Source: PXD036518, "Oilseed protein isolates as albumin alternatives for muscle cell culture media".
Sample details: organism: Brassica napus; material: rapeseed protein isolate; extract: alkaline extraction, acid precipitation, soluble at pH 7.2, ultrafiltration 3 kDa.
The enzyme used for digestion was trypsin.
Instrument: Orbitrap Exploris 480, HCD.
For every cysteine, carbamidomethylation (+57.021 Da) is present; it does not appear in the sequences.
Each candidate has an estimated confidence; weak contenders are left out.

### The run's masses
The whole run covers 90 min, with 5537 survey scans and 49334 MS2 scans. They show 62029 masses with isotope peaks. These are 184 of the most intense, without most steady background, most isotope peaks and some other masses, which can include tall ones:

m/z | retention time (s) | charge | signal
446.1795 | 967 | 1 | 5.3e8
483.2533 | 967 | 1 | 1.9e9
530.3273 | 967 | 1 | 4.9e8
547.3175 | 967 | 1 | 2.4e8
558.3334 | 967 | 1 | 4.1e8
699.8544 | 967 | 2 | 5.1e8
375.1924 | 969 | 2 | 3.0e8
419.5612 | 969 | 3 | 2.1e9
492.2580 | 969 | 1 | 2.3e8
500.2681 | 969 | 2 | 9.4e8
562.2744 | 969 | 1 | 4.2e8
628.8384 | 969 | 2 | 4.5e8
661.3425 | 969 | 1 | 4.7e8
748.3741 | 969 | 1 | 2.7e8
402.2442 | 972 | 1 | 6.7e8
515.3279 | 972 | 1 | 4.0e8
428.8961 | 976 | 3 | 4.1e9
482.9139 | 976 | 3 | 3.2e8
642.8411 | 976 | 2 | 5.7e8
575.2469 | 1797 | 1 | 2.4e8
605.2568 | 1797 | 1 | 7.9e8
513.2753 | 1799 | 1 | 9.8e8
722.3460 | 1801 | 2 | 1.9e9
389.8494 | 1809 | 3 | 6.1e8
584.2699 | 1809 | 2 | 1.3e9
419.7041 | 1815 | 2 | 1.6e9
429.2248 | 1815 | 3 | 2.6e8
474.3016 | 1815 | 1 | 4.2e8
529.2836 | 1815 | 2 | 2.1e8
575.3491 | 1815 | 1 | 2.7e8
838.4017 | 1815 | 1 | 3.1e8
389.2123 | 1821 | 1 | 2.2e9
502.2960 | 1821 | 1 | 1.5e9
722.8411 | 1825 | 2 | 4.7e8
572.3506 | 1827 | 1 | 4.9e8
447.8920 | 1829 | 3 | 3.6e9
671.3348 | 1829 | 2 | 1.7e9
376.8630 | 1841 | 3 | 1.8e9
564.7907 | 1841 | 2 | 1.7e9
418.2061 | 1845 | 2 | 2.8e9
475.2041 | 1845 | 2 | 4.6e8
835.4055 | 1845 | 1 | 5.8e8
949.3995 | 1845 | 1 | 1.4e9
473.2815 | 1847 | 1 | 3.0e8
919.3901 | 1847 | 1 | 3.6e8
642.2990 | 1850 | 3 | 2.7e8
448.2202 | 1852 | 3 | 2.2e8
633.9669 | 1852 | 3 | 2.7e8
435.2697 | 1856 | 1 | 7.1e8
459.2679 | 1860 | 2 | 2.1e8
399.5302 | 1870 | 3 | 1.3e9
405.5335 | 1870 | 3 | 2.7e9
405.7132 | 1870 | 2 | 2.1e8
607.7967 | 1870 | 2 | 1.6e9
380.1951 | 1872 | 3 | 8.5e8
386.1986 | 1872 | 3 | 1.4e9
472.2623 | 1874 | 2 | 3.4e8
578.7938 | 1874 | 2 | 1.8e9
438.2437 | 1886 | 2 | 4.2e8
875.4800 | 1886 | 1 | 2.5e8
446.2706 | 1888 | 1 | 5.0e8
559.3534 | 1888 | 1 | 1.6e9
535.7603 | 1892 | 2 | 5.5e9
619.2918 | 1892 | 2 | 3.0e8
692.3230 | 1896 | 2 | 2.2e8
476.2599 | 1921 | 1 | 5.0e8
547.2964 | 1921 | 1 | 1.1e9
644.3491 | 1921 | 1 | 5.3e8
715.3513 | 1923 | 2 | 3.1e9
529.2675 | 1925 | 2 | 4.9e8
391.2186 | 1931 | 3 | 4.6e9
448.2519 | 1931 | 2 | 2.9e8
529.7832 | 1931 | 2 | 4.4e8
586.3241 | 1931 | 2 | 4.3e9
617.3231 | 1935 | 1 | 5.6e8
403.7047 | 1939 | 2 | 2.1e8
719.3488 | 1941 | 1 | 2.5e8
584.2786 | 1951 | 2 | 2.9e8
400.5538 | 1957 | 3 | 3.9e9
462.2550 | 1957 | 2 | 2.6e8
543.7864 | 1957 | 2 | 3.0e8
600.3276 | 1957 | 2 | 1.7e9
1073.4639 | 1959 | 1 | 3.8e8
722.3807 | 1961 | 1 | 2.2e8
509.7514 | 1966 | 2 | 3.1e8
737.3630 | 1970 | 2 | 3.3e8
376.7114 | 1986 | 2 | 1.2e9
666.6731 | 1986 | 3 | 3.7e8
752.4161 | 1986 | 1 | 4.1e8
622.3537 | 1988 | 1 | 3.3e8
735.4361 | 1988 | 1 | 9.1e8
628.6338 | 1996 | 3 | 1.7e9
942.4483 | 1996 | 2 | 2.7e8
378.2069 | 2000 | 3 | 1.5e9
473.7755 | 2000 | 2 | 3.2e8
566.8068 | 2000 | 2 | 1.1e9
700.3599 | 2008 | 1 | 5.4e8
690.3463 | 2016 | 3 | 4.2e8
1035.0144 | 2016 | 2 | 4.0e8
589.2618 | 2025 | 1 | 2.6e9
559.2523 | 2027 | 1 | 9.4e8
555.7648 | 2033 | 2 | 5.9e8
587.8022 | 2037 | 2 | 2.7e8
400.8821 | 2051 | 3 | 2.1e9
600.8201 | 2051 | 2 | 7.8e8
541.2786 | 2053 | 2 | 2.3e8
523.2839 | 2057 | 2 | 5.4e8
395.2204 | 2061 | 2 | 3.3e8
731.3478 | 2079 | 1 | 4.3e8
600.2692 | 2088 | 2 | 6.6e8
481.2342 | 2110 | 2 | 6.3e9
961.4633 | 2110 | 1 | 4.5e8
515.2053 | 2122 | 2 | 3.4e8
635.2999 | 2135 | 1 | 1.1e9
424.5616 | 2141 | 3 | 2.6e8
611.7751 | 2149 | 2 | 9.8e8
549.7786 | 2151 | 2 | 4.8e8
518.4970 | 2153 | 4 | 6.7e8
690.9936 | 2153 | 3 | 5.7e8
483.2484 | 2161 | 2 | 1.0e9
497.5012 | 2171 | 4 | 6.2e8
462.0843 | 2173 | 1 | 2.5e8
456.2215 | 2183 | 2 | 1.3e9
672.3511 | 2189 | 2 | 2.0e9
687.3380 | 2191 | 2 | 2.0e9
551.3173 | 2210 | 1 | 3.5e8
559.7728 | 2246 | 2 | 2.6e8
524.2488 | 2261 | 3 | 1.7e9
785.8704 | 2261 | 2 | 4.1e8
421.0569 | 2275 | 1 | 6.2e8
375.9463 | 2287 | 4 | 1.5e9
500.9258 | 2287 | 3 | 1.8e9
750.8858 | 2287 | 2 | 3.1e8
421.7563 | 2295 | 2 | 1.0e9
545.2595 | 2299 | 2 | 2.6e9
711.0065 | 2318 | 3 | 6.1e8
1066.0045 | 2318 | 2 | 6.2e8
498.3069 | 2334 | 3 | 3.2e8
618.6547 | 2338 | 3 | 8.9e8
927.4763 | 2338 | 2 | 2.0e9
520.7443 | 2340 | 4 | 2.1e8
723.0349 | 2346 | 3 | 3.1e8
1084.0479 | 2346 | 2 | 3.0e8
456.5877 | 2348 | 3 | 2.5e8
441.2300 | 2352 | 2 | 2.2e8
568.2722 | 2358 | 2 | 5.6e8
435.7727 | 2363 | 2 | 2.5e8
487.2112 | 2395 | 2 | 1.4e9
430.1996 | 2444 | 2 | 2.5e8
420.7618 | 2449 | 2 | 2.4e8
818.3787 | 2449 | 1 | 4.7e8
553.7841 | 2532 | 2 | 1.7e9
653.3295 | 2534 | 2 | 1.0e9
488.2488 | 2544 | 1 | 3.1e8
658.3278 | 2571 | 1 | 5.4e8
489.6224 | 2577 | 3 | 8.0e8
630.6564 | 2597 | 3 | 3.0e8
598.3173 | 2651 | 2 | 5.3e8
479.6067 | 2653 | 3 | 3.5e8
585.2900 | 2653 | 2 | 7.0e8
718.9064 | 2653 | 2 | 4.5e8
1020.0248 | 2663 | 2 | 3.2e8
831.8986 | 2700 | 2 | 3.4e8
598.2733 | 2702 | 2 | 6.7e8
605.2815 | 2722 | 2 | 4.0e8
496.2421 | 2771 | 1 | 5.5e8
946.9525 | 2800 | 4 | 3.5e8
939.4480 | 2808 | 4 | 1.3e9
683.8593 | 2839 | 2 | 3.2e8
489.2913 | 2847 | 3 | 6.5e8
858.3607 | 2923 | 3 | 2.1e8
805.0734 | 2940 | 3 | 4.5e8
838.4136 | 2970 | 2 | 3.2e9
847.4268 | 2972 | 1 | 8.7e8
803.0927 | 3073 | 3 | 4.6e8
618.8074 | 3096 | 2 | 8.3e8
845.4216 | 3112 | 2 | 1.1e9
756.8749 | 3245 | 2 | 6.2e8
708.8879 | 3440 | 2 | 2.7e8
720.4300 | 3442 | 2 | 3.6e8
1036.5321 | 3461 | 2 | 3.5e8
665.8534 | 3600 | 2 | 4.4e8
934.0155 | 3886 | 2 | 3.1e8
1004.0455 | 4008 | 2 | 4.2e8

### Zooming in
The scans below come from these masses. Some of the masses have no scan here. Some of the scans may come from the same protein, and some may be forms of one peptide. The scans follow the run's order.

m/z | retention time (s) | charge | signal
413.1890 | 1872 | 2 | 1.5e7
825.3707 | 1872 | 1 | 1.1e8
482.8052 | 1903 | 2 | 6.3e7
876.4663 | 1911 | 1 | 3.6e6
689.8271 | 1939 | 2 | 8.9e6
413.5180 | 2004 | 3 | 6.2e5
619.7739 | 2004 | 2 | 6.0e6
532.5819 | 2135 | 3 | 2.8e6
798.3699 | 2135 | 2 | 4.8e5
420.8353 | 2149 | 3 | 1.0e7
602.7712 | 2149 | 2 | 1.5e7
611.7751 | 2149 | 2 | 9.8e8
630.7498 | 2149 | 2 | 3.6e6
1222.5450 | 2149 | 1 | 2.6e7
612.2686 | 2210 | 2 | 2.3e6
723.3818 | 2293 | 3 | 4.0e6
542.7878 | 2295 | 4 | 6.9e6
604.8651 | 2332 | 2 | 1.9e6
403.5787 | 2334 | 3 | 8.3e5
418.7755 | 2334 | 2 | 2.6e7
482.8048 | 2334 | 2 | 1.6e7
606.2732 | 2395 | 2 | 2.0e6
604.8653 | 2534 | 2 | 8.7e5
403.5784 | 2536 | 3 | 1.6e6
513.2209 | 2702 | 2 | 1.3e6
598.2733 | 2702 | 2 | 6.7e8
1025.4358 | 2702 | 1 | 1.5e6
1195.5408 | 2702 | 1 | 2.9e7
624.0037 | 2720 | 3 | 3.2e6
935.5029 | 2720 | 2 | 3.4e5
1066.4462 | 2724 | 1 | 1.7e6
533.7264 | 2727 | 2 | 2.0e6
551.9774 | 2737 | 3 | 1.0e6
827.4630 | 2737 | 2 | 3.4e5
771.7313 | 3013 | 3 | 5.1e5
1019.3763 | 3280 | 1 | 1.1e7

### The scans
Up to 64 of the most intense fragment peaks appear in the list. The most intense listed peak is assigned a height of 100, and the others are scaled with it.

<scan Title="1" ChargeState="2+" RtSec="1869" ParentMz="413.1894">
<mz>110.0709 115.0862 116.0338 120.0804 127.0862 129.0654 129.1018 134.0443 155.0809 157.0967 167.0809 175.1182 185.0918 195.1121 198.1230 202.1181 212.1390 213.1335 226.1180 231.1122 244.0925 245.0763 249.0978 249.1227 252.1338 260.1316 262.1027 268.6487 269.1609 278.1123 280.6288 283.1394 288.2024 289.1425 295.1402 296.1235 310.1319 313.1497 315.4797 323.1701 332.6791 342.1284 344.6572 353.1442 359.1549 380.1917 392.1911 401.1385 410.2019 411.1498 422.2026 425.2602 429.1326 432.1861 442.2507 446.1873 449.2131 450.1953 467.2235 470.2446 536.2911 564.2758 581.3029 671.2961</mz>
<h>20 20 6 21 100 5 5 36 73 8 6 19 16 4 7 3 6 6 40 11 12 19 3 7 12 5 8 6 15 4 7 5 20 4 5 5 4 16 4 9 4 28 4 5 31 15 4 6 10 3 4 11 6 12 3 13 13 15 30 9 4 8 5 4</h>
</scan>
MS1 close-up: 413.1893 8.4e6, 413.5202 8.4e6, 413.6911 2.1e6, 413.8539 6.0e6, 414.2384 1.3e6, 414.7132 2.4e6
Putative IDs:
  GPPQSPQD, 0.99
Peak identities: 127.0862 a2 | 155.0809 b2 | 226.1180 PQ internal | 134.0443 y1 | 359.1549 y3 | 467.2235 b5 | 342.1284 y3-NH3 | 245.0763 y2-NH3 | 313.1497 PQS internal | 185.0918 SP internal | 450.1953 b5-NH3 | 380.1917 b4 | 449.2131 b5-H2O | 446.1873 y4 | 244.0925 y2-H2O | 252.1338 b3 | 410.2019 PPQS internal | 323.1701 PPQ internal | 262.1027 y2 | 157.0967 SP-CO internal | 564.2758 b6 | 198.1230 PQ-CO internal | 116.0338 y1-H2O | 167.0809 SP-H2O internal | 295.1402 PQS-H2O internal | 671.2961 y6 | 195.1121 PP internal

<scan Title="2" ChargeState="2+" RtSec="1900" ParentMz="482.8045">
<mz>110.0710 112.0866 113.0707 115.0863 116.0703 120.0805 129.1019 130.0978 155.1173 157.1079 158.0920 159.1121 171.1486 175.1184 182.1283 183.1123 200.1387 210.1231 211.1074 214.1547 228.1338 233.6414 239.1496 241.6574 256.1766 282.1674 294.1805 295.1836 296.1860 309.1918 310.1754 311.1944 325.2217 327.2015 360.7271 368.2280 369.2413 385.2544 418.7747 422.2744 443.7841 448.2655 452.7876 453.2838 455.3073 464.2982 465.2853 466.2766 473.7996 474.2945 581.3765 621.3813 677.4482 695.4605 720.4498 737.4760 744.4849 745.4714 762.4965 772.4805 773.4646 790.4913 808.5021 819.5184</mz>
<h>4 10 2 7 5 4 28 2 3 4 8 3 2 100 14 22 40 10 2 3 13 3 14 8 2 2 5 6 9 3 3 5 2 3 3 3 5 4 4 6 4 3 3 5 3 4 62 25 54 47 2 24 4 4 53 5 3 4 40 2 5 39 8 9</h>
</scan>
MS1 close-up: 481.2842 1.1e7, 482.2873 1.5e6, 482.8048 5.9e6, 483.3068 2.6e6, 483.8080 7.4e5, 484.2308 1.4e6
Putative IDs:
  QVVRPPLR, 0.99
Peak identities: 175.1184 y1 | 473.7996 prec-H2O++ | 720.4498 y6-NH3 | 474.2945 prec-NH3++ | 762.4965 a7 | 200.1387 a2 | 790.4913 b7 | 466.2766 b4-NH3 | 621.3813 y5-NH3 | 228.1338 b2 | 112.0866 R-NH3 immonium | 210.1231 b2-H2O | 819.5184 y7-NH3 | 158.0920 y1-NH3 | 241.6574 y4++ | 737.4760 y6 | 773.4646 b7-NH3 | 311.1944 y5-NH3++ | 369.2413 y6++ | 385.2544 y3 | 464.2982 y4-H2O | 418.7747 y7++ | 157.1079 y1-H2O | 309.1918 b3-H2O | 310.1754 b3-NH3 | 327.2015 b3 | 360.7271 y6-NH3++ | 233.6414 b4-NH3++ | 368.2280 y3-NH3 | 211.1074 b2-NH3 | 772.4805 b7-H2O | 256.1766 VR internal | 282.1674 b5-NH3++

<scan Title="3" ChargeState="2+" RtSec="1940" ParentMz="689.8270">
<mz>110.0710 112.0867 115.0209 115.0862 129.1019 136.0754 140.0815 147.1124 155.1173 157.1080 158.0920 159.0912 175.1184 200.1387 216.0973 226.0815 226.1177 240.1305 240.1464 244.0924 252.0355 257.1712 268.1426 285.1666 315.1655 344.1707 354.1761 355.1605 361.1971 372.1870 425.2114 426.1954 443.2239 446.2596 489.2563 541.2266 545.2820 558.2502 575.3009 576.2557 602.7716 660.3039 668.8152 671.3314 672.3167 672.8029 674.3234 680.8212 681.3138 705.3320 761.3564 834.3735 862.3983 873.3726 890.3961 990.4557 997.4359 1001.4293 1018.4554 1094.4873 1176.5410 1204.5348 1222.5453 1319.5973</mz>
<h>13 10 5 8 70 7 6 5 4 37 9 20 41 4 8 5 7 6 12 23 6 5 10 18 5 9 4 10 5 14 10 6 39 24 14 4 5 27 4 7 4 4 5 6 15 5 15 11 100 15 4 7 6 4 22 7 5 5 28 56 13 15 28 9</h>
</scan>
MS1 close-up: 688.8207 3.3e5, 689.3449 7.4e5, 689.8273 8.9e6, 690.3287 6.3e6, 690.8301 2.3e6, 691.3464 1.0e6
Putative IDs:
  RQPYESEQWR, 0.99
Peak identities: 681.3138 prec-NH3++ | 1094.4873 y8 | 175.1184 y1 | 157.1080 y1-H2O | 1018.4554 b8 | 1222.5453 y9 | 890.3961 b7 | 159.0912 W immonium | 285.1666 b2 | 674.3234 b5 | 1204.5348 b9 | 705.3320 y5 | 489.2563 y3 | 1176.5410 a9 | 680.8212 prec-H2O++ | 112.0867 R-NH3 immonium | 268.1426 b2-NH3 | 158.0920 y1-NH3 | 344.1707 y2-NH3 | 226.1177 QP internal | 990.4557 a8 | 136.0754 Y immonium | 834.3735 y6 | 862.3983 a7 | 997.4359 y7 | 257.1712 a2 | 361.1971 y2 | 1001.4293 b8-NH3 | 545.2820 b4 | 761.3564 b6 | 602.7716 b9++ | 873.3726 b7-NH3

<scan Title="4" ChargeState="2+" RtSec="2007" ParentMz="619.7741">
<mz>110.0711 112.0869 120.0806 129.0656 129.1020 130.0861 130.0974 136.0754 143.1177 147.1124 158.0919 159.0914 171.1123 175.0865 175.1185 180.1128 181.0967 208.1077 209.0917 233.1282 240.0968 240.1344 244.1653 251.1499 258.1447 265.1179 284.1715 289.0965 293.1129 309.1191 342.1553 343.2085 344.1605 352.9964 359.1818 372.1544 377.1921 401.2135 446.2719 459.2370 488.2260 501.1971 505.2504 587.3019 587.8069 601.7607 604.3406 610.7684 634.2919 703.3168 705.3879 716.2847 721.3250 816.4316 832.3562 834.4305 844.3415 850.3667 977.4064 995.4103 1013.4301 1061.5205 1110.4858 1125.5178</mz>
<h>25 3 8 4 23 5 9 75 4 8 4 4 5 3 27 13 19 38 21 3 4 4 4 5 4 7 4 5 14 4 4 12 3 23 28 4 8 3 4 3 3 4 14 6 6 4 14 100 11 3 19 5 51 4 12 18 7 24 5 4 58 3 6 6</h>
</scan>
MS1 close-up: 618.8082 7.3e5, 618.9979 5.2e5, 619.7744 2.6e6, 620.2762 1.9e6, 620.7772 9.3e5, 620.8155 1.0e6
Putative IDs:
  QPYESEQW[Oxidation]R, 0.90
Peak identities: 610.7684 prec-H2O++ | 136.0754 Y immonium | 1013.4301 y7 | 721.3250 y5 | 208.1077 b2-H2O | 359.1818 y2-H2O | 175.1185 y1 | 850.3667 y6 | 209.0917 b2-NH3 | 293.1129 YE internal | 505.2504 y3 | 832.3562 y6-H2O | 634.2919 y4 | 377.1921 y2 | 265.1179 YE-CO internal | 844.3415 b7-H2O | 1110.4858 y8 | 716.2847 b6-H2O | 372.1544 b3-NH3 | 501.1971 b4-NH3 | 995.4103 y7-H2O | 159.0914 W immonium | 158.0919 y1-NH3 | 703.3168 y5-H2O | 112.0869 R-NH3 immonium | 488.2260 y3-NH3

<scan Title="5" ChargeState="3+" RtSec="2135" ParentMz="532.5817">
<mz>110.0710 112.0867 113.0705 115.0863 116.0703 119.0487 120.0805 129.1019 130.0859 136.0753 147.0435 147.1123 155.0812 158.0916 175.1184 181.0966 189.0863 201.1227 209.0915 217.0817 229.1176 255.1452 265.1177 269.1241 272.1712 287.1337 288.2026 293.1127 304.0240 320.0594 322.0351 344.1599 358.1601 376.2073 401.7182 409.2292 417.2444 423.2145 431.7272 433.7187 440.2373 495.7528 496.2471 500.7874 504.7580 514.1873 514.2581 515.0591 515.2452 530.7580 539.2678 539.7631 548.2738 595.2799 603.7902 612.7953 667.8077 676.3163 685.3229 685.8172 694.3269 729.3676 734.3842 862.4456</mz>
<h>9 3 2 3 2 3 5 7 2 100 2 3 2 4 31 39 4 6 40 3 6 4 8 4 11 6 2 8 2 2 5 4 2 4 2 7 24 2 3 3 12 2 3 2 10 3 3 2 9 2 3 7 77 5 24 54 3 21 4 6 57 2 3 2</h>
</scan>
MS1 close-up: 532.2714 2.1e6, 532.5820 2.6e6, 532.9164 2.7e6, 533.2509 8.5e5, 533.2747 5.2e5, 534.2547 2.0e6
Putative IDs:
  [Gln->pyro-Glu]-QPYESEQWRHPR, 0.99
Peak identities: 136.0753 Y immonium | 548.2738 y8++ | 694.3269 y10++ | 612.7953 y9++ | 209.0915 b2 | 181.0966 a2 | 175.1184 y1 | 603.7902 y9-H2O++ | 440.2373 y6++ | 272.1712 y2 | 504.7580 y7++ | 110.0710 H immonium | 265.1177 YE-CO internal | 293.1127 YE internal | 409.2292 y3 | 539.7631 y8-NH3++ | 685.8172 y10-NH3++ | 376.2073 y5++ | 685.3229 y10-H2O++ | 344.1599 a3 | 158.0916 y1-NH3 | 255.1452 y2-NH3 | 189.0863 ES-CO internal | 112.0867 R-NH3 immonium | 496.2471 y7-NH3++ | 431.7272 y6-NH3++ | 217.0817 ES internal | 734.3842 y5-NH3 | 539.2678 y8-H2O++ | 495.7528 y7-H2O++ | 862.4456 y6-NH3

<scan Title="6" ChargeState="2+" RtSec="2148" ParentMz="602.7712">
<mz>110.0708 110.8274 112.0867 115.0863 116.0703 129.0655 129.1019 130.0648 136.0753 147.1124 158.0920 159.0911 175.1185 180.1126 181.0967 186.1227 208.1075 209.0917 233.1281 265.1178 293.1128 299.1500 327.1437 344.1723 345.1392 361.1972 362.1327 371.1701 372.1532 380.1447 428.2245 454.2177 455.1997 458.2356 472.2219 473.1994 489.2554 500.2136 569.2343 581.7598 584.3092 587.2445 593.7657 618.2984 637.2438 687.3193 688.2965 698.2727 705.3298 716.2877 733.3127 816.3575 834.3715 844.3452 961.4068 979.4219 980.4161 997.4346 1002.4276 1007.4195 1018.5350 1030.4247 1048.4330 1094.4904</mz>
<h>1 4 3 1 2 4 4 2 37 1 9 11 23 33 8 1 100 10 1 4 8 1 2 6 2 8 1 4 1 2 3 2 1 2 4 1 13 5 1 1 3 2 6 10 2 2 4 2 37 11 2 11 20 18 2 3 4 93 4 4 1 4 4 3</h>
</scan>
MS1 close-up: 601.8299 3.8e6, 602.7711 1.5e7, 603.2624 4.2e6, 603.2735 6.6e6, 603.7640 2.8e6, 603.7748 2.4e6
Putative IDs: no peptide assigned

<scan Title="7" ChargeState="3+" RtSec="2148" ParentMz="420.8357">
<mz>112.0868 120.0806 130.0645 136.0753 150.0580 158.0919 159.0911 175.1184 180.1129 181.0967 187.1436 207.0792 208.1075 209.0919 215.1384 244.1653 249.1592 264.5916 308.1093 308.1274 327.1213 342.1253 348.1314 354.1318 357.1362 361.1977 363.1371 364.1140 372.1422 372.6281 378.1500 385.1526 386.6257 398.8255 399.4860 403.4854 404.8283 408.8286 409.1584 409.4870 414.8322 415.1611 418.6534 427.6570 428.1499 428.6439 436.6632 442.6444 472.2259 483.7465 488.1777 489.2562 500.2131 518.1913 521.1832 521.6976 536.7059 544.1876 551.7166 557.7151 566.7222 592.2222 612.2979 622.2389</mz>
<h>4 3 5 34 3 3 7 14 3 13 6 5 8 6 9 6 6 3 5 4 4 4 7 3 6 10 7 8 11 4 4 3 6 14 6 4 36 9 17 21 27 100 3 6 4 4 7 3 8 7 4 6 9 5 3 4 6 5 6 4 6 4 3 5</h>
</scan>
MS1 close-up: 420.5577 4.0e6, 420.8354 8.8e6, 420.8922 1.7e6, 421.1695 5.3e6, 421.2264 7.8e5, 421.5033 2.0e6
Compared with scan 3, this peptide measures about 118.15 Da lighter. The peaks in common include scan 3's y1, y2 and y3.
Putative IDs:
  QPYESEQWR with a calcium ion in place of two protons (+37.947 Da) (unlocalised), 0.90
Peak identities: 415.1611 prec-NH3+++ | 136.0753 Y immonium | 414.8322 prec-H2O+++ | 175.1184 y1 | 361.1977 y2 | 472.2259 y3-NH3 | 208.1075 b2-H2O | 159.0911 W immonium | 436.6632 y6++ | 566.7222 y8++ | 209.0919 b2-NH3 | 489.2562 y3 | 427.6570 y6-H2O++ | 518.1913 y7++ | 112.0868 R-NH3 immonium | 428.1499 y6-NH3++ | 378.1500 y8+++ | 557.7151 y8-H2O++ | 158.0919 y1-NH3

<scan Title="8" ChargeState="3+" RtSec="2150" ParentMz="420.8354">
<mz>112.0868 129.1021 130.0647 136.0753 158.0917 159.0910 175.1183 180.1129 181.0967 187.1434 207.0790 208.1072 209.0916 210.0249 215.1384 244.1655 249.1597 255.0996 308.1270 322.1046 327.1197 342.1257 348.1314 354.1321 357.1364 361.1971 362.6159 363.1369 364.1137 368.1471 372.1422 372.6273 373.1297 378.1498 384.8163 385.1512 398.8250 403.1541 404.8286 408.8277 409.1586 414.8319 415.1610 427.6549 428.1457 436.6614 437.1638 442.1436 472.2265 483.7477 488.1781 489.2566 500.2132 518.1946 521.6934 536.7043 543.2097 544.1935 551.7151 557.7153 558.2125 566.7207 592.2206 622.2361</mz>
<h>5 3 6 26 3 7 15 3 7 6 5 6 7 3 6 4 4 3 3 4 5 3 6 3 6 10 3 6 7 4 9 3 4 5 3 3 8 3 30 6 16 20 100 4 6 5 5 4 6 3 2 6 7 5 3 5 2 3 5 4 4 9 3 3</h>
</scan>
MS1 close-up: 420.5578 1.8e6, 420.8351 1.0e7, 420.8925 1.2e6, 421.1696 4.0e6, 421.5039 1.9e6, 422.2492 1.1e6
Same precursor as scan 7 and at about the same time. A modification may sit on another residue here, which would move the fragments between the two sites. Shared peaks include that scan's y1, y2, y3, y6++, y7++, y8++ and y8+++.
Putative IDs:
  QPYESEQWR and a calcium ion in place of two protons (+37.947 Da), position not fixed by the fragments, 0.90
Peak identities: 415.1610 prec-NH3+++ | 136.0753 Y immonium | 414.8319 prec-H2O+++ | 175.1183 y1 | 361.1971 y2 | 372.1422 y5++ | 566.7207 y8++ | 500.2132 b4-H2O | 209.0916 b2-NH3 | 159.0910 W immonium | 489.2566 y3 | 363.1369 y5-H2O++ | 472.2265 y3-NH3 | 428.1457 y6-NH3++ | 208.1072 b2-H2O | 378.1498 y8+++ | 518.1946 y7++ | 437.1638 y6++ iso1 | 436.6614 y6++ | 112.0868 R-NH3 immonium | 427.6549 y6-H2O++ | 558.2125 y8-NH3++ | 557.7153 y8-H2O++ | 158.0917 y1-NH3

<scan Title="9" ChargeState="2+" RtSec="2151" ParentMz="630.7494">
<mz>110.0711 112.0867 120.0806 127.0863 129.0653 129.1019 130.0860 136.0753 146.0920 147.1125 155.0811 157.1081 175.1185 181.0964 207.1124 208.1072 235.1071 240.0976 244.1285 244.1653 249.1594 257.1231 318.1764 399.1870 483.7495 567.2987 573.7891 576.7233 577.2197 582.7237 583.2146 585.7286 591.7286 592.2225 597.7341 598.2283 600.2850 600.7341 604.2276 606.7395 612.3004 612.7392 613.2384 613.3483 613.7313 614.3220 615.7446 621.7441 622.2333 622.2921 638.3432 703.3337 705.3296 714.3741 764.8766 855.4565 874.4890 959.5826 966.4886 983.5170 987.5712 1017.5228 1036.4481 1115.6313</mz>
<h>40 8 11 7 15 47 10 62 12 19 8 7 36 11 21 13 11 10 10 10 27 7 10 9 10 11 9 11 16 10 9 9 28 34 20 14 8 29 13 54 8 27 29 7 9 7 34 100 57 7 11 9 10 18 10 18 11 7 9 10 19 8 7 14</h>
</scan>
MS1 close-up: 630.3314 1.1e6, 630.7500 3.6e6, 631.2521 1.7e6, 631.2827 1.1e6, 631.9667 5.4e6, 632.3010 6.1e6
Putative IDs: unknown

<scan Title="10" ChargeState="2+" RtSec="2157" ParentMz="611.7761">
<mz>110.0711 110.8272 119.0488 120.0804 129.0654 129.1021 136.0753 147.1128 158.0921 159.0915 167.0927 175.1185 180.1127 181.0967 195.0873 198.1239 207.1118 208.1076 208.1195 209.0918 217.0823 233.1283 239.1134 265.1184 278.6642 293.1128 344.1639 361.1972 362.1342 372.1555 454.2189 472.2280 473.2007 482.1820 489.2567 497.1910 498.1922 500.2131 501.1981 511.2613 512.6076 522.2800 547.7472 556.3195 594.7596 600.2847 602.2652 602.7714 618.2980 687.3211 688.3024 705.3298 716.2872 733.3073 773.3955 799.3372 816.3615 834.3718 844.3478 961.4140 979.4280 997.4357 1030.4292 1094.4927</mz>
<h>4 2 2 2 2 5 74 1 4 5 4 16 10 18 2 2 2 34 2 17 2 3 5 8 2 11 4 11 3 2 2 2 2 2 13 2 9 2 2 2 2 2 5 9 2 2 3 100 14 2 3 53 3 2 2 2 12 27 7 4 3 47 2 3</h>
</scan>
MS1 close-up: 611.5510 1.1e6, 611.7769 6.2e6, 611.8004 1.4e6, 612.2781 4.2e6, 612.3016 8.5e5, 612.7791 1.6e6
Relative to scan 4, the neutral mass is about 16.00 Da lighter. Recurring here: that scan's y1. Moved by the same mass: scan 4's y2 to 361.1972, y3 to 489.2567, y4 to 618.2980, y5 to 705.3298, y6 to 834.3718.
Putative IDs:
  QPYESEQWR, 0.99
Peak identities: 602.7714 prec-H2O++ | 136.0753 Y immonium | 705.3298 y5 | 997.4357 y7 | 208.1076 b2-H2O | 834.3718 y6 | 209.0918 b2-NH3 | 175.1185 y1 | 618.2980 y4 | 489.2567 y3 | 816.3615 y6-H2O | 361.1972 y2 | 293.1128 YE internal | 265.1184 YE-CO internal | 844.3478 b7-H2O | 159.0915 W immonium | 547.7472 y8++ | 344.1639 y5-H2O++ | 158.0921 y1-NH3 | 688.3024 y5-NH3 | 979.4280 y7-H2O | 1094.4927 y8 | 716.2872 b6-H2O | 372.1555 b3-NH3 | 472.2280 y3-NH3 | 600.2847 y4-H2O | 501.1981 b4-NH3 | 687.3211 y5-H2O | 198.1239 a2 | 217.0823 ES internal | 1030.4292 b8-H2O | 500.2131 b4-H2O

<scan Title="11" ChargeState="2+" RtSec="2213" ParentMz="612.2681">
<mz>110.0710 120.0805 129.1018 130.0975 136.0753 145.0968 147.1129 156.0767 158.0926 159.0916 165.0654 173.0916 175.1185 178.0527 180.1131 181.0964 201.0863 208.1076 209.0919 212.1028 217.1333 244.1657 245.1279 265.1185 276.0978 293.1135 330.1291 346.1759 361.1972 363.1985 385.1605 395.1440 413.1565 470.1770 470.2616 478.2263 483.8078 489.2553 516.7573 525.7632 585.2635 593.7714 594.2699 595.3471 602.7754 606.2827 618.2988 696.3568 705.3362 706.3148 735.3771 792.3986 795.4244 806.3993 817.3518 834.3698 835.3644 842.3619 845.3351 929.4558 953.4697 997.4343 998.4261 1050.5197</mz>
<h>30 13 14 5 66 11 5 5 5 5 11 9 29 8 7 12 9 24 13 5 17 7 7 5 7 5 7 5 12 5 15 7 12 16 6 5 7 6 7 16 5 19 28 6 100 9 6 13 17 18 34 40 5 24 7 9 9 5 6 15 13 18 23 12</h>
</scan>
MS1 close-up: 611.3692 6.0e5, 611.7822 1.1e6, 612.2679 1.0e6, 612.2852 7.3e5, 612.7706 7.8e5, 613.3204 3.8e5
Compared with scan 10, this peptide measures about 0.98 Da heavier. Recurring here: scan 10's y1, y2, y3, y4, y5, y6 and y7.
Putative IDs:
  Q[Deamidated]PYESEQWR, 0.70
  QPYESEQWR isolated at M+1, 0.05
Peak identities, assuming the first: 136.0753 Y immonium | 175.1185 y1 | 997.4343 y7 | 705.3362 y5 | 209.0919 b2-H2O | 361.1972 y2 | 834.3698 y6 | 817.3518 y6-NH3 | 489.2553 y3 | 618.2988 y4 | 845.3351 b7-H2O | 159.0916 W immonium | 158.0926 y1-NH3

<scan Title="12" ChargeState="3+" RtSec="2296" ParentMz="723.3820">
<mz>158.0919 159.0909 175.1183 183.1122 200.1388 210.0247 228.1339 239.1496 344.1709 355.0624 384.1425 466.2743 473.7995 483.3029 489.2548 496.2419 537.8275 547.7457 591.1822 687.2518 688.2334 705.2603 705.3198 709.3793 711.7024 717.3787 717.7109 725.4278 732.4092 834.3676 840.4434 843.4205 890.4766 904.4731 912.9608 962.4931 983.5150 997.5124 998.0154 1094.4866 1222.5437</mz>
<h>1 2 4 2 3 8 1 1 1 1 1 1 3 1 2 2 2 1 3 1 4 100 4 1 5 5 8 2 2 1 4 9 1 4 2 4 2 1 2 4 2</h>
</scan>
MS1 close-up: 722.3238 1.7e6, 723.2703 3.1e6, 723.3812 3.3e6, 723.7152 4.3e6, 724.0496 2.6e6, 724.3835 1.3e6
Against scan 3, this peptide measures about 789.48 Da heavier. Shared peaks include scan 3's y1, y3, y6, y8 and y9. Moved by the same mass, divided by the ion's charge: that scan's b9++ to 997.5124 (b16++ here).
Putative IDs:
  QVVRPPLRQPYESEQWR, 0.99
Peak identities: 843.4205 y13++ | 717.7109 prec-NH3+++ | 717.3787 prec-H2O+++ | 962.4931 y15-NH3++ | 175.1183 y1 | 840.4434 b14++ | 1094.4866 y8 | 904.4731 b15++ | 200.1388 a2 | 473.7995 b8++ | 159.0909 W immonium | 489.2548 y3 | 912.9608 y14-NH3++ | 998.0154 b16++ iso1 | 732.4092 b12++ | 1222.5437 y9 | 537.8275 b9++ | 834.3676 y6 | 466.2743 b4-NH3 | 997.5124 b16++ | 483.3029 b4 | 228.1339 b2 | 344.1709 y2-NH3 | 158.0919 y1-NH3 | 547.7457 y8++

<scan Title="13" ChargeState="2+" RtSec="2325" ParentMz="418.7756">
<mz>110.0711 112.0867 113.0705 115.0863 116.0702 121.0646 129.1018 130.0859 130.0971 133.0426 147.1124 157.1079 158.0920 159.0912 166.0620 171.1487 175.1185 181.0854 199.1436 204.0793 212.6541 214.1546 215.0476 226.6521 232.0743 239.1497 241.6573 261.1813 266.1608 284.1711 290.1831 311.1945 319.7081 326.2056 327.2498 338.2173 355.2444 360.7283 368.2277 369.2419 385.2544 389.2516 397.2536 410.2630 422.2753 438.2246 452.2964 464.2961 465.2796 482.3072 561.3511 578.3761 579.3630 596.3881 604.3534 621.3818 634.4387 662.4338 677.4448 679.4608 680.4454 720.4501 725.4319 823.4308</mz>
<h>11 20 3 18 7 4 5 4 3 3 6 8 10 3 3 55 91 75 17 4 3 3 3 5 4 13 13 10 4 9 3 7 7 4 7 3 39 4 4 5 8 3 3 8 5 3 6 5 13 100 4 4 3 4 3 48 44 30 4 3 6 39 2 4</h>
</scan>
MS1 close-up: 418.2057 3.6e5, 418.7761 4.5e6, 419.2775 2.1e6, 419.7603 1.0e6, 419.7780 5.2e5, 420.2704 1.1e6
Relative to scan 2, the neutral mass is about 128.06 Da lighter. Shared peaks include that scan's y1, y3, y4++ and y6++. Moved by the same mass: scan 2's b3 to 199.1436 (b2 here), b7 to 662.4338 (b6 here).
Putative IDs:
  VVRPPLR, 0.98
Peak identities: 482.3072 y4 | 175.1185 y1 | 171.1487 a2 | 621.3818 y5-NH3 | 634.4387 a6 | 355.2444 b3 | 720.4501 y6-NH3 | 662.4338 b6 | 112.0867 R-NH3 immonium | 199.1436 b2 | 241.6573 y4++ | 465.2796 y4-NH3 | 158.0920 y1-NH3 | 410.2630 prec-NH3++ | 385.2544 y3 | 157.1079 y1-H2O | 327.2498 a3 | 311.1945 y5-NH3++ | 319.7081 y5++ | 452.2964 b4 | 369.2419 y6++ | 464.2961 y4-H2O | 226.6521 b4++ | 368.2277 y3-NH3 | 360.7283 y6-NH3++ | 338.2173 b3-NH3

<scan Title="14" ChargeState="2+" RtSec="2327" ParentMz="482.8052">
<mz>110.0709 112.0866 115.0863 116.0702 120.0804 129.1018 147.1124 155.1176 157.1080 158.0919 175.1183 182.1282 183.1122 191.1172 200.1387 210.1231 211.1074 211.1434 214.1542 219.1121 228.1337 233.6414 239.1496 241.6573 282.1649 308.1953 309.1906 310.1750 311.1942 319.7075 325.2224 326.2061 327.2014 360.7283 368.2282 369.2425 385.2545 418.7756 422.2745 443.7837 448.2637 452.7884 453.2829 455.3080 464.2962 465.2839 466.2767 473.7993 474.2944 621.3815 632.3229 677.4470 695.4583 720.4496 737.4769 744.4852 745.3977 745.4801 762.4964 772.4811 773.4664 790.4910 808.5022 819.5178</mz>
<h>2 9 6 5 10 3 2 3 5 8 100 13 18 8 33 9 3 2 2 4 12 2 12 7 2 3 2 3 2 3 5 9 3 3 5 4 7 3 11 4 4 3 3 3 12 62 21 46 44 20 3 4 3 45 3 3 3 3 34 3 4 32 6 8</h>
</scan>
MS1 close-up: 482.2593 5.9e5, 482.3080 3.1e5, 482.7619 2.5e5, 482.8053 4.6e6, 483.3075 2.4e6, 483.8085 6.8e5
Same precursor as scan 2, but 7 min later. Recurring here: scan 2's b3, b7, y1, y3, y4++, y6, y6++ and y7++.
Putative IDs:
  QVVRPPLR, 0.99
Peak identities: 175.1183 y1 | 465.2839 y4-NH3 | 473.7993 prec-H2O++ | 720.4496 y6-NH3 | 474.2944 prec-NH3++ | 762.4964 a7 | 200.1387 a2 | 790.4910 b7 | 466.2767 b4-NH3 | 621.3815 y5-NH3 | 228.1337 b2 | 464.2962 y4-H2O | 112.0866 R-NH3 immonium | 210.1231 b2-H2O | 819.5178 y7-NH3 | 158.0919 y1-NH3 | 385.2545 y3 | 241.6573 y4++ | 368.2282 y3-NH3 | 157.1080 y1-H2O | 773.4664 b7-NH3 | 369.2425 y6++ | 737.4769 y6 | 211.1074 b2-NH3 | 310.1750 b3-NH3 | 418.7756 y7++ | 319.7075 y5++ | 360.7283 y6-NH3++ | 772.4811 b7-H2O | 327.2014 b3 | 308.1953 PPL internal | 309.1906 b3-H2O | 211.1434 PL internal | 282.1649 b5-NH3++ | 311.1942 y5-NH3++ | 233.6414 b4-NH3++

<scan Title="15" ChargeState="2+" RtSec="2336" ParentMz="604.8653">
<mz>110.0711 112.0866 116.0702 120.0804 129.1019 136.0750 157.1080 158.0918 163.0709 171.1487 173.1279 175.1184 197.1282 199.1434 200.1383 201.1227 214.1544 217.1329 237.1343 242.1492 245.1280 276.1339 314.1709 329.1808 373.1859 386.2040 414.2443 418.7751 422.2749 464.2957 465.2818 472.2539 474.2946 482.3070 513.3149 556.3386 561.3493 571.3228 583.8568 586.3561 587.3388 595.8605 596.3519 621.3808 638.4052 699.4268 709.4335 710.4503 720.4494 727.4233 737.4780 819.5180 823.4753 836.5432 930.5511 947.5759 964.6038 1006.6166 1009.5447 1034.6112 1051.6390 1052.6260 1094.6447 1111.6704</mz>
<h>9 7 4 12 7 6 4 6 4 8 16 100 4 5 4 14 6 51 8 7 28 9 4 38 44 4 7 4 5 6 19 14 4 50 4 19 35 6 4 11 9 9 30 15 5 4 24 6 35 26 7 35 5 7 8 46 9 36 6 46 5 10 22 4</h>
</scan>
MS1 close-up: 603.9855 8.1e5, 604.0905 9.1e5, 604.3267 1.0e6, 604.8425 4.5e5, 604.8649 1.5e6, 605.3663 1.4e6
Against scan 14, the neutral mass is about 244.12 Da heavier. Shared peaks include that scan's y1, y6 and y7++. Moved by the same mass: that scan's b2 to 472.2539 (b4 here), b3 to 571.3228 (b5 here), b7 to 1034.6112 (b9 here).
Putative IDs:
  PFQVVRPPLR, 0.99
Peak identities: 175.1184 y1 | 217.1329 a2 | 482.3070 y4 | 1034.6112 b9 | 947.5759 y8-NH3 | 373.1859 b3 | 1006.6166 a9 | 720.4494 y6-NH3 | 819.5180 y7-NH3 | 596.3519 prec-NH3++ | 245.1280 b2 | 727.4233 b6 | 1094.6447 y9-NH3 | 556.3386 y9++ | 465.2818 y4-NH3 | 621.3808 y5-NH3 | 472.2539 b4 | 120.0804 F immonium | 964.6038 y8 | 595.8605 prec-H2O++ | 276.1339 FQ internal | 171.1487 VV-CO internal | 737.4780 y6 | 112.0866 R-NH3 immonium | 836.5432 y7 | 158.0918 y1-NH3 | 571.3228 b5 | 464.2957 y4-H2O | 199.1434 VV internal | 638.4052 y5 | 418.7751 y7++ | 1111.6704 y9 | 699.4268 a6 | 474.2946 y8-NH3++ | 157.1080 y1-H2O

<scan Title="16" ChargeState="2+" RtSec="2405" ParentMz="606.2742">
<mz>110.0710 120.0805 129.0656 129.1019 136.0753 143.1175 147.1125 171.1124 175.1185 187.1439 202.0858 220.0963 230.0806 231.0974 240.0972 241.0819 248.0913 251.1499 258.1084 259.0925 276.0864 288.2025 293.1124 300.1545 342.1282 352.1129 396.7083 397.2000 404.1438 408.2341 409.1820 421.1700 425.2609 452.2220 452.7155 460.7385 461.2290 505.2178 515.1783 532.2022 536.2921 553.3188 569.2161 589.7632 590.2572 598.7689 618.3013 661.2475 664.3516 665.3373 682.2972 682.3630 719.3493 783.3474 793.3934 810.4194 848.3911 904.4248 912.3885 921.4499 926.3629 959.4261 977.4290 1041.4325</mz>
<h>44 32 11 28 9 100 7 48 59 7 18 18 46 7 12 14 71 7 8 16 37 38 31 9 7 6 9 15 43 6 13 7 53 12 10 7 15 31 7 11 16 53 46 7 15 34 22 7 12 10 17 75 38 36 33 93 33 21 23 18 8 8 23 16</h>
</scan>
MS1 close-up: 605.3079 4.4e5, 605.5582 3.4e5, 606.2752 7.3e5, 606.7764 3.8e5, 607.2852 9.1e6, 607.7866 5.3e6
Putative IDs:
  GLEETICSM[Oxidation]R, 0.99
Peak identities: 143.1175 a2 | 175.1185 y1 | 171.1124 b2 | 569.2161 y4 | 719.3493 y6-CH4SO | 783.3474 y6 | 848.3911 y7-CH4SO | 505.2178 y4-CH4SO | 912.3885 y7 | 977.4290 y8-CH4SO | 618.3013 y5-CH4SO | 682.2972 y5 | 1041.4325 y8 | 409.1820 y3 | 300.1545 b3

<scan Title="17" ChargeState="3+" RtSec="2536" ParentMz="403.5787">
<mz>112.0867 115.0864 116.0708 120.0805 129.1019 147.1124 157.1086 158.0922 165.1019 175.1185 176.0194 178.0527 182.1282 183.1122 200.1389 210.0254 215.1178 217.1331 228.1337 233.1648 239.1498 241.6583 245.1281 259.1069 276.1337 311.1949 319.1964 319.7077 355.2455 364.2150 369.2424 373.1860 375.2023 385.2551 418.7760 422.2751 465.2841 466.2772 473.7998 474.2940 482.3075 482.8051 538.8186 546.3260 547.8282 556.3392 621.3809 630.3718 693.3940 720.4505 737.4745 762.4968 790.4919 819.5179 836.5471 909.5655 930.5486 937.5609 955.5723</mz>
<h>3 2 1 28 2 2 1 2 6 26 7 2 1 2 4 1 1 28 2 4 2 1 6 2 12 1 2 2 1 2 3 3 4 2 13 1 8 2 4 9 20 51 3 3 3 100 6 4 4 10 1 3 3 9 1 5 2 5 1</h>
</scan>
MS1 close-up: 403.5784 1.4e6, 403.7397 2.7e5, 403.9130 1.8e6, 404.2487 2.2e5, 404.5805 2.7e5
Same neutral mass as scan 15, at another charge, but 3 min later. The peaks in common include that scan's b2, b3, y1, y4, y6, y7, y7++ and y9++.
Putative IDs:
  PFQVVRPPLR, 0.99
Peak identities: 556.3392 y9++ | 482.8051 y8++ | 120.0805 F immonium | 217.1331 a2 | 175.1185 y1 | 482.3075 y4 | 418.7760 y7++ | 276.1337 FQ internal | 720.4505 y6-NH3 | 474.2940 y8-NH3++ | 819.5179 y7-NH3 | 465.2841 y4-NH3 | 621.3809 y5-NH3 | 245.1281 b2 | 200.1389 QV-CO internal | 375.2023 FQV internal | 369.2424 y6++ | 373.1860 b3 | 112.0867 R-NH3 immonium | 547.8282 y9-NH3++ | 228.1337 QV internal | 158.0922 y1-NH3 | 385.2551 y3 | 364.2150 b6++ | 319.7077 y5++ | 241.6583 y4++ | 836.5471 y7 | 355.2455 VVR internal | 157.1086 y1-H2O | 737.4745 y6 | 311.1949 y5-NH3++

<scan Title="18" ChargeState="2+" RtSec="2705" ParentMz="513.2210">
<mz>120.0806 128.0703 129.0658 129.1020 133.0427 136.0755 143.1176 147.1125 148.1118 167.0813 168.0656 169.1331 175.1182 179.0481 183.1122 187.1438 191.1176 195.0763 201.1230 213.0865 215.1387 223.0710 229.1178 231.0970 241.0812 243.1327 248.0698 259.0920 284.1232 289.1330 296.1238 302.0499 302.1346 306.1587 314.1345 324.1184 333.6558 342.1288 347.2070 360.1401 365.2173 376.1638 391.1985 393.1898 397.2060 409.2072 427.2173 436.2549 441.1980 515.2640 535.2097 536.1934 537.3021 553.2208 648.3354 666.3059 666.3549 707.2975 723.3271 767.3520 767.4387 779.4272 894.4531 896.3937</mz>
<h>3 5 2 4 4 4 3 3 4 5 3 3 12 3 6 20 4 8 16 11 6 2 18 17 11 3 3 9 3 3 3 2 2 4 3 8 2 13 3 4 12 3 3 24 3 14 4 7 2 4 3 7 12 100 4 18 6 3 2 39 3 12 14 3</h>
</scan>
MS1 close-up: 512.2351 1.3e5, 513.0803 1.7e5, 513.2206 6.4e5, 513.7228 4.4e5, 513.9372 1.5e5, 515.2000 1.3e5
Putative IDs:
  EETICSMR, 0.99
Peak identities: 553.2208 y4 | 767.3520 y6 | 393.1898 y3 | 187.1438 TI-CO internal | 666.3059 y5 | 231.0970 a2 | 342.1288 b3-H2O | 175.1182 y1 | 241.0812 b2-H2O | 259.0920 b2 | 536.1934 y4-NH3 | 215.1387 TI internal | 360.1401 b3 | 306.1587 y2 | 133.0427 C(cam) immonium | 248.0698 CS internal | 289.1330 y2-NH3 | 535.2097 y4-H2O | 896.3937 y7 | 376.1638 y3-NH3 | 333.6558 y5++

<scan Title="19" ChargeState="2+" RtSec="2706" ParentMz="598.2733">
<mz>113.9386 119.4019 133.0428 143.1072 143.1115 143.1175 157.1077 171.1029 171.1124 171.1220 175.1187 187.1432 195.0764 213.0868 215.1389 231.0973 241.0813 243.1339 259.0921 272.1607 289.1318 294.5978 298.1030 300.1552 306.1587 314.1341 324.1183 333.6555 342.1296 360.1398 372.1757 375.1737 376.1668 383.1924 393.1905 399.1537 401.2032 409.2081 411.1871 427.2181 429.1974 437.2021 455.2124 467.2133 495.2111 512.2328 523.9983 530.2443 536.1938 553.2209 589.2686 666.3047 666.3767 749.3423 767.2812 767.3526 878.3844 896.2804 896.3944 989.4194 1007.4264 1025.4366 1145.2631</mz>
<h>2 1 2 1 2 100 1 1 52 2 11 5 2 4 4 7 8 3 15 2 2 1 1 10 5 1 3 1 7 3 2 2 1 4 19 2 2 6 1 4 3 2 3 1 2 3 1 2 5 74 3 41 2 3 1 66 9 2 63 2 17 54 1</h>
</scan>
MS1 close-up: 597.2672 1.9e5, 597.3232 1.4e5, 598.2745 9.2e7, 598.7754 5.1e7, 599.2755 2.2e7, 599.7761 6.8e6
Relative to scan 16, the neutral mass is about 16.00 Da lighter. Shared peaks include scan 16's b2, b3 and y1. Shifted by that mass: scan 16's y3 to 393.1905, y4 to 553.2209, y5 to 666.3047, y6 to 767.3526, y7 to 896.3944.
Putative IDs:
  GLEETICSMR, 0.99
Peak identities: 143.1175 a2 | 553.2209 y4 | 767.3526 y6 | 896.3944 y7 | 1025.4366 y8 | 171.1124 b2 | 666.3047 y5 | 393.1905 y3 | 1007.4264 y8-H2O | 259.0921 EE internal | 175.1187 y1 | 300.1552 b3 | 878.3844 y7-H2O | 241.0813 EE-H2O internal | 231.0973 ET internal | 342.1296 EET-H2O internal | 306.1587 y2 | 187.1432 TI-CO internal | 536.1938 y4-NH3 | 213.0868 ET-H2O internal | 215.1389 TI internal | 589.2686 prec-H2O++ | 243.1339 LE internal | 512.2328 b5-H2O | 360.1398 EET internal | 429.1974 b4 | 749.3423 y6-H2O | 530.2443 b5 | 289.1318 y2-NH3 | 401.2032 a4 | 372.1757 LEE internal | 272.1607 a3 | 133.0428 C(cam) immonium | 411.1871 b4-H2O | 376.1668 y3-NH3 | 333.6555 y5++ | 157.1077 y1-H2O

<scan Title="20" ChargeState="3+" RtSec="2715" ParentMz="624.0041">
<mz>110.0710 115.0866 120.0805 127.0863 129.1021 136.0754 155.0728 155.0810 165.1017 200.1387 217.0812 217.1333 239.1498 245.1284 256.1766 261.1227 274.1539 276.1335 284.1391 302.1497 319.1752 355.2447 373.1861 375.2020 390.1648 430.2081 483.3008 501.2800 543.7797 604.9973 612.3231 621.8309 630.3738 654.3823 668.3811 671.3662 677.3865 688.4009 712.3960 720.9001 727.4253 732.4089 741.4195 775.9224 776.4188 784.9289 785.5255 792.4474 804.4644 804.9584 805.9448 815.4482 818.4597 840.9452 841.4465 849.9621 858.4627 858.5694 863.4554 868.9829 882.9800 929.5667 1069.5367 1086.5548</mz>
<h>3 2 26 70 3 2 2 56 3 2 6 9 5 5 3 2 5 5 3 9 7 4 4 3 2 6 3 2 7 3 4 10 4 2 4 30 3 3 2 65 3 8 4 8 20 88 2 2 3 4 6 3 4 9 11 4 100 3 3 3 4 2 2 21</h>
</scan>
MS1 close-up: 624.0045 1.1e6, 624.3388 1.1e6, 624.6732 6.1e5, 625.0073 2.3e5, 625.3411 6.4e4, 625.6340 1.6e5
Putative IDs:
  GPFQVVRPPLRQPYES, 0.99
Peak identities: 858.4627 y14++ | 784.9289 y13++ | 127.0863 a2 | 720.9001 y12++ | 155.0810 b2 | 671.3662 y11++ | 120.0805 F immonium | 1086.5548 y9 | 776.4188 y13-NH3++ | 621.8309 y10++ | 217.1333 PF-CO internal | 302.1497 b3 | 775.9224 y13-H2O++ | 543.7797 y9++ | 217.0812 y2-H2O | 430.2081 b4 | 276.1335 FQ internal | 274.1539 a3 | 245.1284 PF internal | 355.2447 VVR internal | 882.9800 b15++ | 818.4597 b14++ | 373.1861 PFQ internal | 604.9973 y15+++ | 688.4009 b12++ | 284.1391 b3-H2O | 375.2020 FQV internal | 256.1766 VR internal | 727.4253 PFQVVR internal | 483.3008 QVVR internal | 136.0754 Y immonium | 261.1227 PY internal | 1069.5367 y9-NH3 | 390.1648 PYE internal

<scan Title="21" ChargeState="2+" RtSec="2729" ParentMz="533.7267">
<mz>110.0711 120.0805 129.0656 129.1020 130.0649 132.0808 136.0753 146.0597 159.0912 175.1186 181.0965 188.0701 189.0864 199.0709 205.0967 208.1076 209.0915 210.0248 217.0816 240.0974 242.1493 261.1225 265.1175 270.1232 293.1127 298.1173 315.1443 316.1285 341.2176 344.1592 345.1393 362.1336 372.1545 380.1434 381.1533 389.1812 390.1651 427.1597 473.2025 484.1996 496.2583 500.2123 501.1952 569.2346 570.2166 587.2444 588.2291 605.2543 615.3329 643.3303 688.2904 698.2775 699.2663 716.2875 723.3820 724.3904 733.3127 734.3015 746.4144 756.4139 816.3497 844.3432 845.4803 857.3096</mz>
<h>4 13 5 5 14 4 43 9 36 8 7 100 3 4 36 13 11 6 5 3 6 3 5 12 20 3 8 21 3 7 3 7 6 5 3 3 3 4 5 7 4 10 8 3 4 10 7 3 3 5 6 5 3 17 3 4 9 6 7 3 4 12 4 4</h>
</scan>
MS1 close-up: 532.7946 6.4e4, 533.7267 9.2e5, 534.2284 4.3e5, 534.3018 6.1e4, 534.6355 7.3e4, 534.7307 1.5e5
Putative IDs:
  QPYESEQW, 0.98
Peak identities: 136.0753 Y immonium | 205.0967 y1 | 159.0912 W immonium | 316.1285 y2-NH3 | 716.2875 b6-H2O | 208.1076 b2-H2O | 844.3432 b7-H2O | 209.0915 b2-NH3 | 587.2444 b5-H2O | 500.2123 b4-H2O | 315.1443 y2-H2O | 501.1952 b4-NH3 | 362.1336 YES-H2O internal | 588.2291 b5-NH3 | 734.3015 b6 | 372.1545 b3-NH3 | 380.1434 YES internal | 605.2543 b5 | 390.1651 PYE internal | 345.1393 SEQ internal | 389.1812 b3

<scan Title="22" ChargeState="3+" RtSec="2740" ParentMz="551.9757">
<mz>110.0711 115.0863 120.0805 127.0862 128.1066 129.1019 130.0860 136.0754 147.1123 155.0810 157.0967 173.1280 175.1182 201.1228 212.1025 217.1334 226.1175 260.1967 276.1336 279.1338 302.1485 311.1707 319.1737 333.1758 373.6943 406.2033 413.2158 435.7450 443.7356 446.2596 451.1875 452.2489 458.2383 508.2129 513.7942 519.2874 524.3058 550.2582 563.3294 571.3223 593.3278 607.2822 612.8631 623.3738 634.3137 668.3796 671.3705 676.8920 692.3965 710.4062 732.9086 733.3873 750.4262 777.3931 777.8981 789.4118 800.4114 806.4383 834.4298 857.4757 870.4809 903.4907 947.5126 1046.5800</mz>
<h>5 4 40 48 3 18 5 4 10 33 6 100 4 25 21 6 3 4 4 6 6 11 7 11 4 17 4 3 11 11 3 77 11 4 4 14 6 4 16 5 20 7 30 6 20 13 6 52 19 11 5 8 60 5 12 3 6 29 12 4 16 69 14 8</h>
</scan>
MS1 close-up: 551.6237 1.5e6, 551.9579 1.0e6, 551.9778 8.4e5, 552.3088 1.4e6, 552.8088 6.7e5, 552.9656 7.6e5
Relative to scan 20, this peptide measures about 216.09 Da lighter. Recurring here: that scan's b2 and b3. Shifted by that mass, divided by the ion's charge: scan 20's y9 to 870.4809 (y7 here), y9++ to 435.7450 (y7++ here), y10++ to 513.7942 (y8++ here), y11++ to 563.3294 (y9++ here), y12++ to 612.8631 (y10++ here).
Putative IDs:
  GPFQVVRPPLRQPY, 0.99
Peak identities: 750.4262 y12++ | 676.8920 y11++ | 127.0862 a2 | 120.0805 F immonium | 155.0810 b2 | 612.8631 y10++ | 870.4809 y7 | 563.3294 y9++ | 668.3796 y11-NH3++ | 279.1338 y2 | 302.1485 b3 | 571.3223 PFQVV internal | 136.0754 Y immonium | 513.7942 y8++ | 435.7450 y7++

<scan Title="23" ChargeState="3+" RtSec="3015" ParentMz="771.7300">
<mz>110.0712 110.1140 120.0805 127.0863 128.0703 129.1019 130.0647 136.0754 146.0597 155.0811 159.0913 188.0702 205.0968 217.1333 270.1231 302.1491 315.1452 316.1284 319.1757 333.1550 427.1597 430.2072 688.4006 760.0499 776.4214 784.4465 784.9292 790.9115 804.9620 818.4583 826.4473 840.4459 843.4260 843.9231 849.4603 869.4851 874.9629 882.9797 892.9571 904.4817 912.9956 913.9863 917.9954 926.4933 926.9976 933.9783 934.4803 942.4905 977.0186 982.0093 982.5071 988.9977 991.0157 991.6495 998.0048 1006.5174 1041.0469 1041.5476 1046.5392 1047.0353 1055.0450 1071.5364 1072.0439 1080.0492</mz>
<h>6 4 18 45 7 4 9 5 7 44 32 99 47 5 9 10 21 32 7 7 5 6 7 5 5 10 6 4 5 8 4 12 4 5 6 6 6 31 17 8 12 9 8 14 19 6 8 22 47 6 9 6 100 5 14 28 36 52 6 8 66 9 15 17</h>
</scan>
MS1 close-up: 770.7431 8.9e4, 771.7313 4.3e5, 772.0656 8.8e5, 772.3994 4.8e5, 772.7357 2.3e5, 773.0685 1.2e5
Against scan 20, the neutral mass is about 443.18 Da heavier. The peaks in common include that scan's b2, b3, b4, b12++, b14++ and b15++. Shifted by that mass, divided by the ion's charge: that scan's y10++ to 843.4260 (y13++ here), y11++ to 892.9571 (y14++ here), y12++ to 942.4905 (y15++ here), y13++ to 1006.5174 (y16++ here), y14++ to 1080.0492 (y17++ here).
Putative IDs:
  GPFQVVRPPLRQPYESEQW, 0.99
Peak identities: 991.0157 b17++ | 1055.0450 b18++ | 205.0968 y1 | 127.0863 a2 | 155.0811 b2 | 159.0913 W immonium | 316.1284 y2-NH3 | 882.9797 b15++ | 1006.5174 y16++ | 942.4905 y15++ | 315.1452 y2-H2O | 926.9976 b16++ iso1 | 120.0805 F immonium | 1080.0492 y17++ | 892.9571 y14++ | 1072.0439 y17-NH3++ iso1 | 926.4933 b16++ | 998.0048 y16-NH3++ | 302.1491 b3 | 784.4465 b7 | 982.5071 b17-NH3++ | 1071.5364 y17-NH3++ | 818.4583 b14++ | 934.4803 y15-NH3++ iso1 | 1047.0353 b18-NH3++ iso1 | 333.1550 y2 | 688.4006 b12++ | 933.9783 y15-NH3++ | 430.2072 b4 | 1046.5392 b18-NH3++ | 982.0093 b17-H2O++ | 843.9231 y13++ iso1 | 136.0754 Y immonium | 843.4260 y13++

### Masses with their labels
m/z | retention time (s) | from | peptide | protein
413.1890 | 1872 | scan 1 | GPPQSPQD | CRU1
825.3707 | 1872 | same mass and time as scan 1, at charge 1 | GPPQSPQD | CRU1
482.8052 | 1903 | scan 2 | QVVRPPLR | CRU1
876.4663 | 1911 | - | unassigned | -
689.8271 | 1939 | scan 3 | RQPYESEQWR | CRU1
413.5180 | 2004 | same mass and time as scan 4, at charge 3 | QPYESEQW[Oxidation]R | CRU1
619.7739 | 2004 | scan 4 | QPYESEQW[Oxidation]R | CRU1
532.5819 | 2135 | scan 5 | [Gln->pyro-Glu]-QPYESEQWRHPR | CRU1
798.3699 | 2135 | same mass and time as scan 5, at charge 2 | [Gln->pyro-Glu]-QPYESEQWRHPR | CRU1
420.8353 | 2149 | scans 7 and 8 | QPYESEQWR and a calcium ion in place of two protons (+37.947 Da), position not fixed by the fragments | CRU1
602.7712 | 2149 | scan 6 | unassigned | -
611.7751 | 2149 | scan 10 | QPYESEQWR | CRU1
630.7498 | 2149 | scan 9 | unassigned | -
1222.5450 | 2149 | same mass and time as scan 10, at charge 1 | QPYESEQWR | CRU1
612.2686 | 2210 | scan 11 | Q[Deamidated]PYESEQWR (uncertain) | CRU1, if the peptide is right
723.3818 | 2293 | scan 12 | QVVRPPLRQPYESEQWR | CRU1
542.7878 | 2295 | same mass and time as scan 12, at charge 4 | QVVRPPLRQPYESEQWR | CRU1
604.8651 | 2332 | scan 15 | PFQVVRPPLR | CRU1
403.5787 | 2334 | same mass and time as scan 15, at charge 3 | PFQVVRPPLR | CRU1
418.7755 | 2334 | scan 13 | VVRPPLR | CRU1
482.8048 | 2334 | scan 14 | QVVRPPLR | CRU1
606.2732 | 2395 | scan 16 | GLEETICSM[Oxidation]R | CRU1
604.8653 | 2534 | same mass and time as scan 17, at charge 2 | PFQVVRPPLR | CRU1
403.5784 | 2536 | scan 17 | PFQVVRPPLR | CRU1
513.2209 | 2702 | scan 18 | EETICSMR | CRU1
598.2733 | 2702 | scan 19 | GLEETICSMR | CRU1
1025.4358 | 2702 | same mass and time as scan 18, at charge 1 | EETICSMR | CRU1
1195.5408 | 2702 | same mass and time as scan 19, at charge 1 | GLEETICSMR | CRU1
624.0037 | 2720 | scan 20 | GPFQVVRPPLRQPYES | CRU1
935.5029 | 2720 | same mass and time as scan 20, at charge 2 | GPFQVVRPPLRQPYES | CRU1
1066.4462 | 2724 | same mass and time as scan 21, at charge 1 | QPYESEQW | CRU1
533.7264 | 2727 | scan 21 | QPYESEQW | CRU1
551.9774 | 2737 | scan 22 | GPFQVVRPPLRQPY | CRU1
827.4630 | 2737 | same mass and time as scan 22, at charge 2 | GPFQVVRPPLRQPY | CRU1
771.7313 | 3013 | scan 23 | GPFQVVRPPLRQPYESEQW | CRU1
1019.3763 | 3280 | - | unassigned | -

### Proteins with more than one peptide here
- Scans 1, 2, 3, 4, 5, 7, 8, 10, 12, 13, 14, 15, 16, 17, 18, 19, 20, 21, 22 and 23: 14 peptides of Cruciferin CRU1 (CRU1, P33525). These scans cover residues 288-318 and 320-329 of its 509 residues. Scan 11 may belong here too.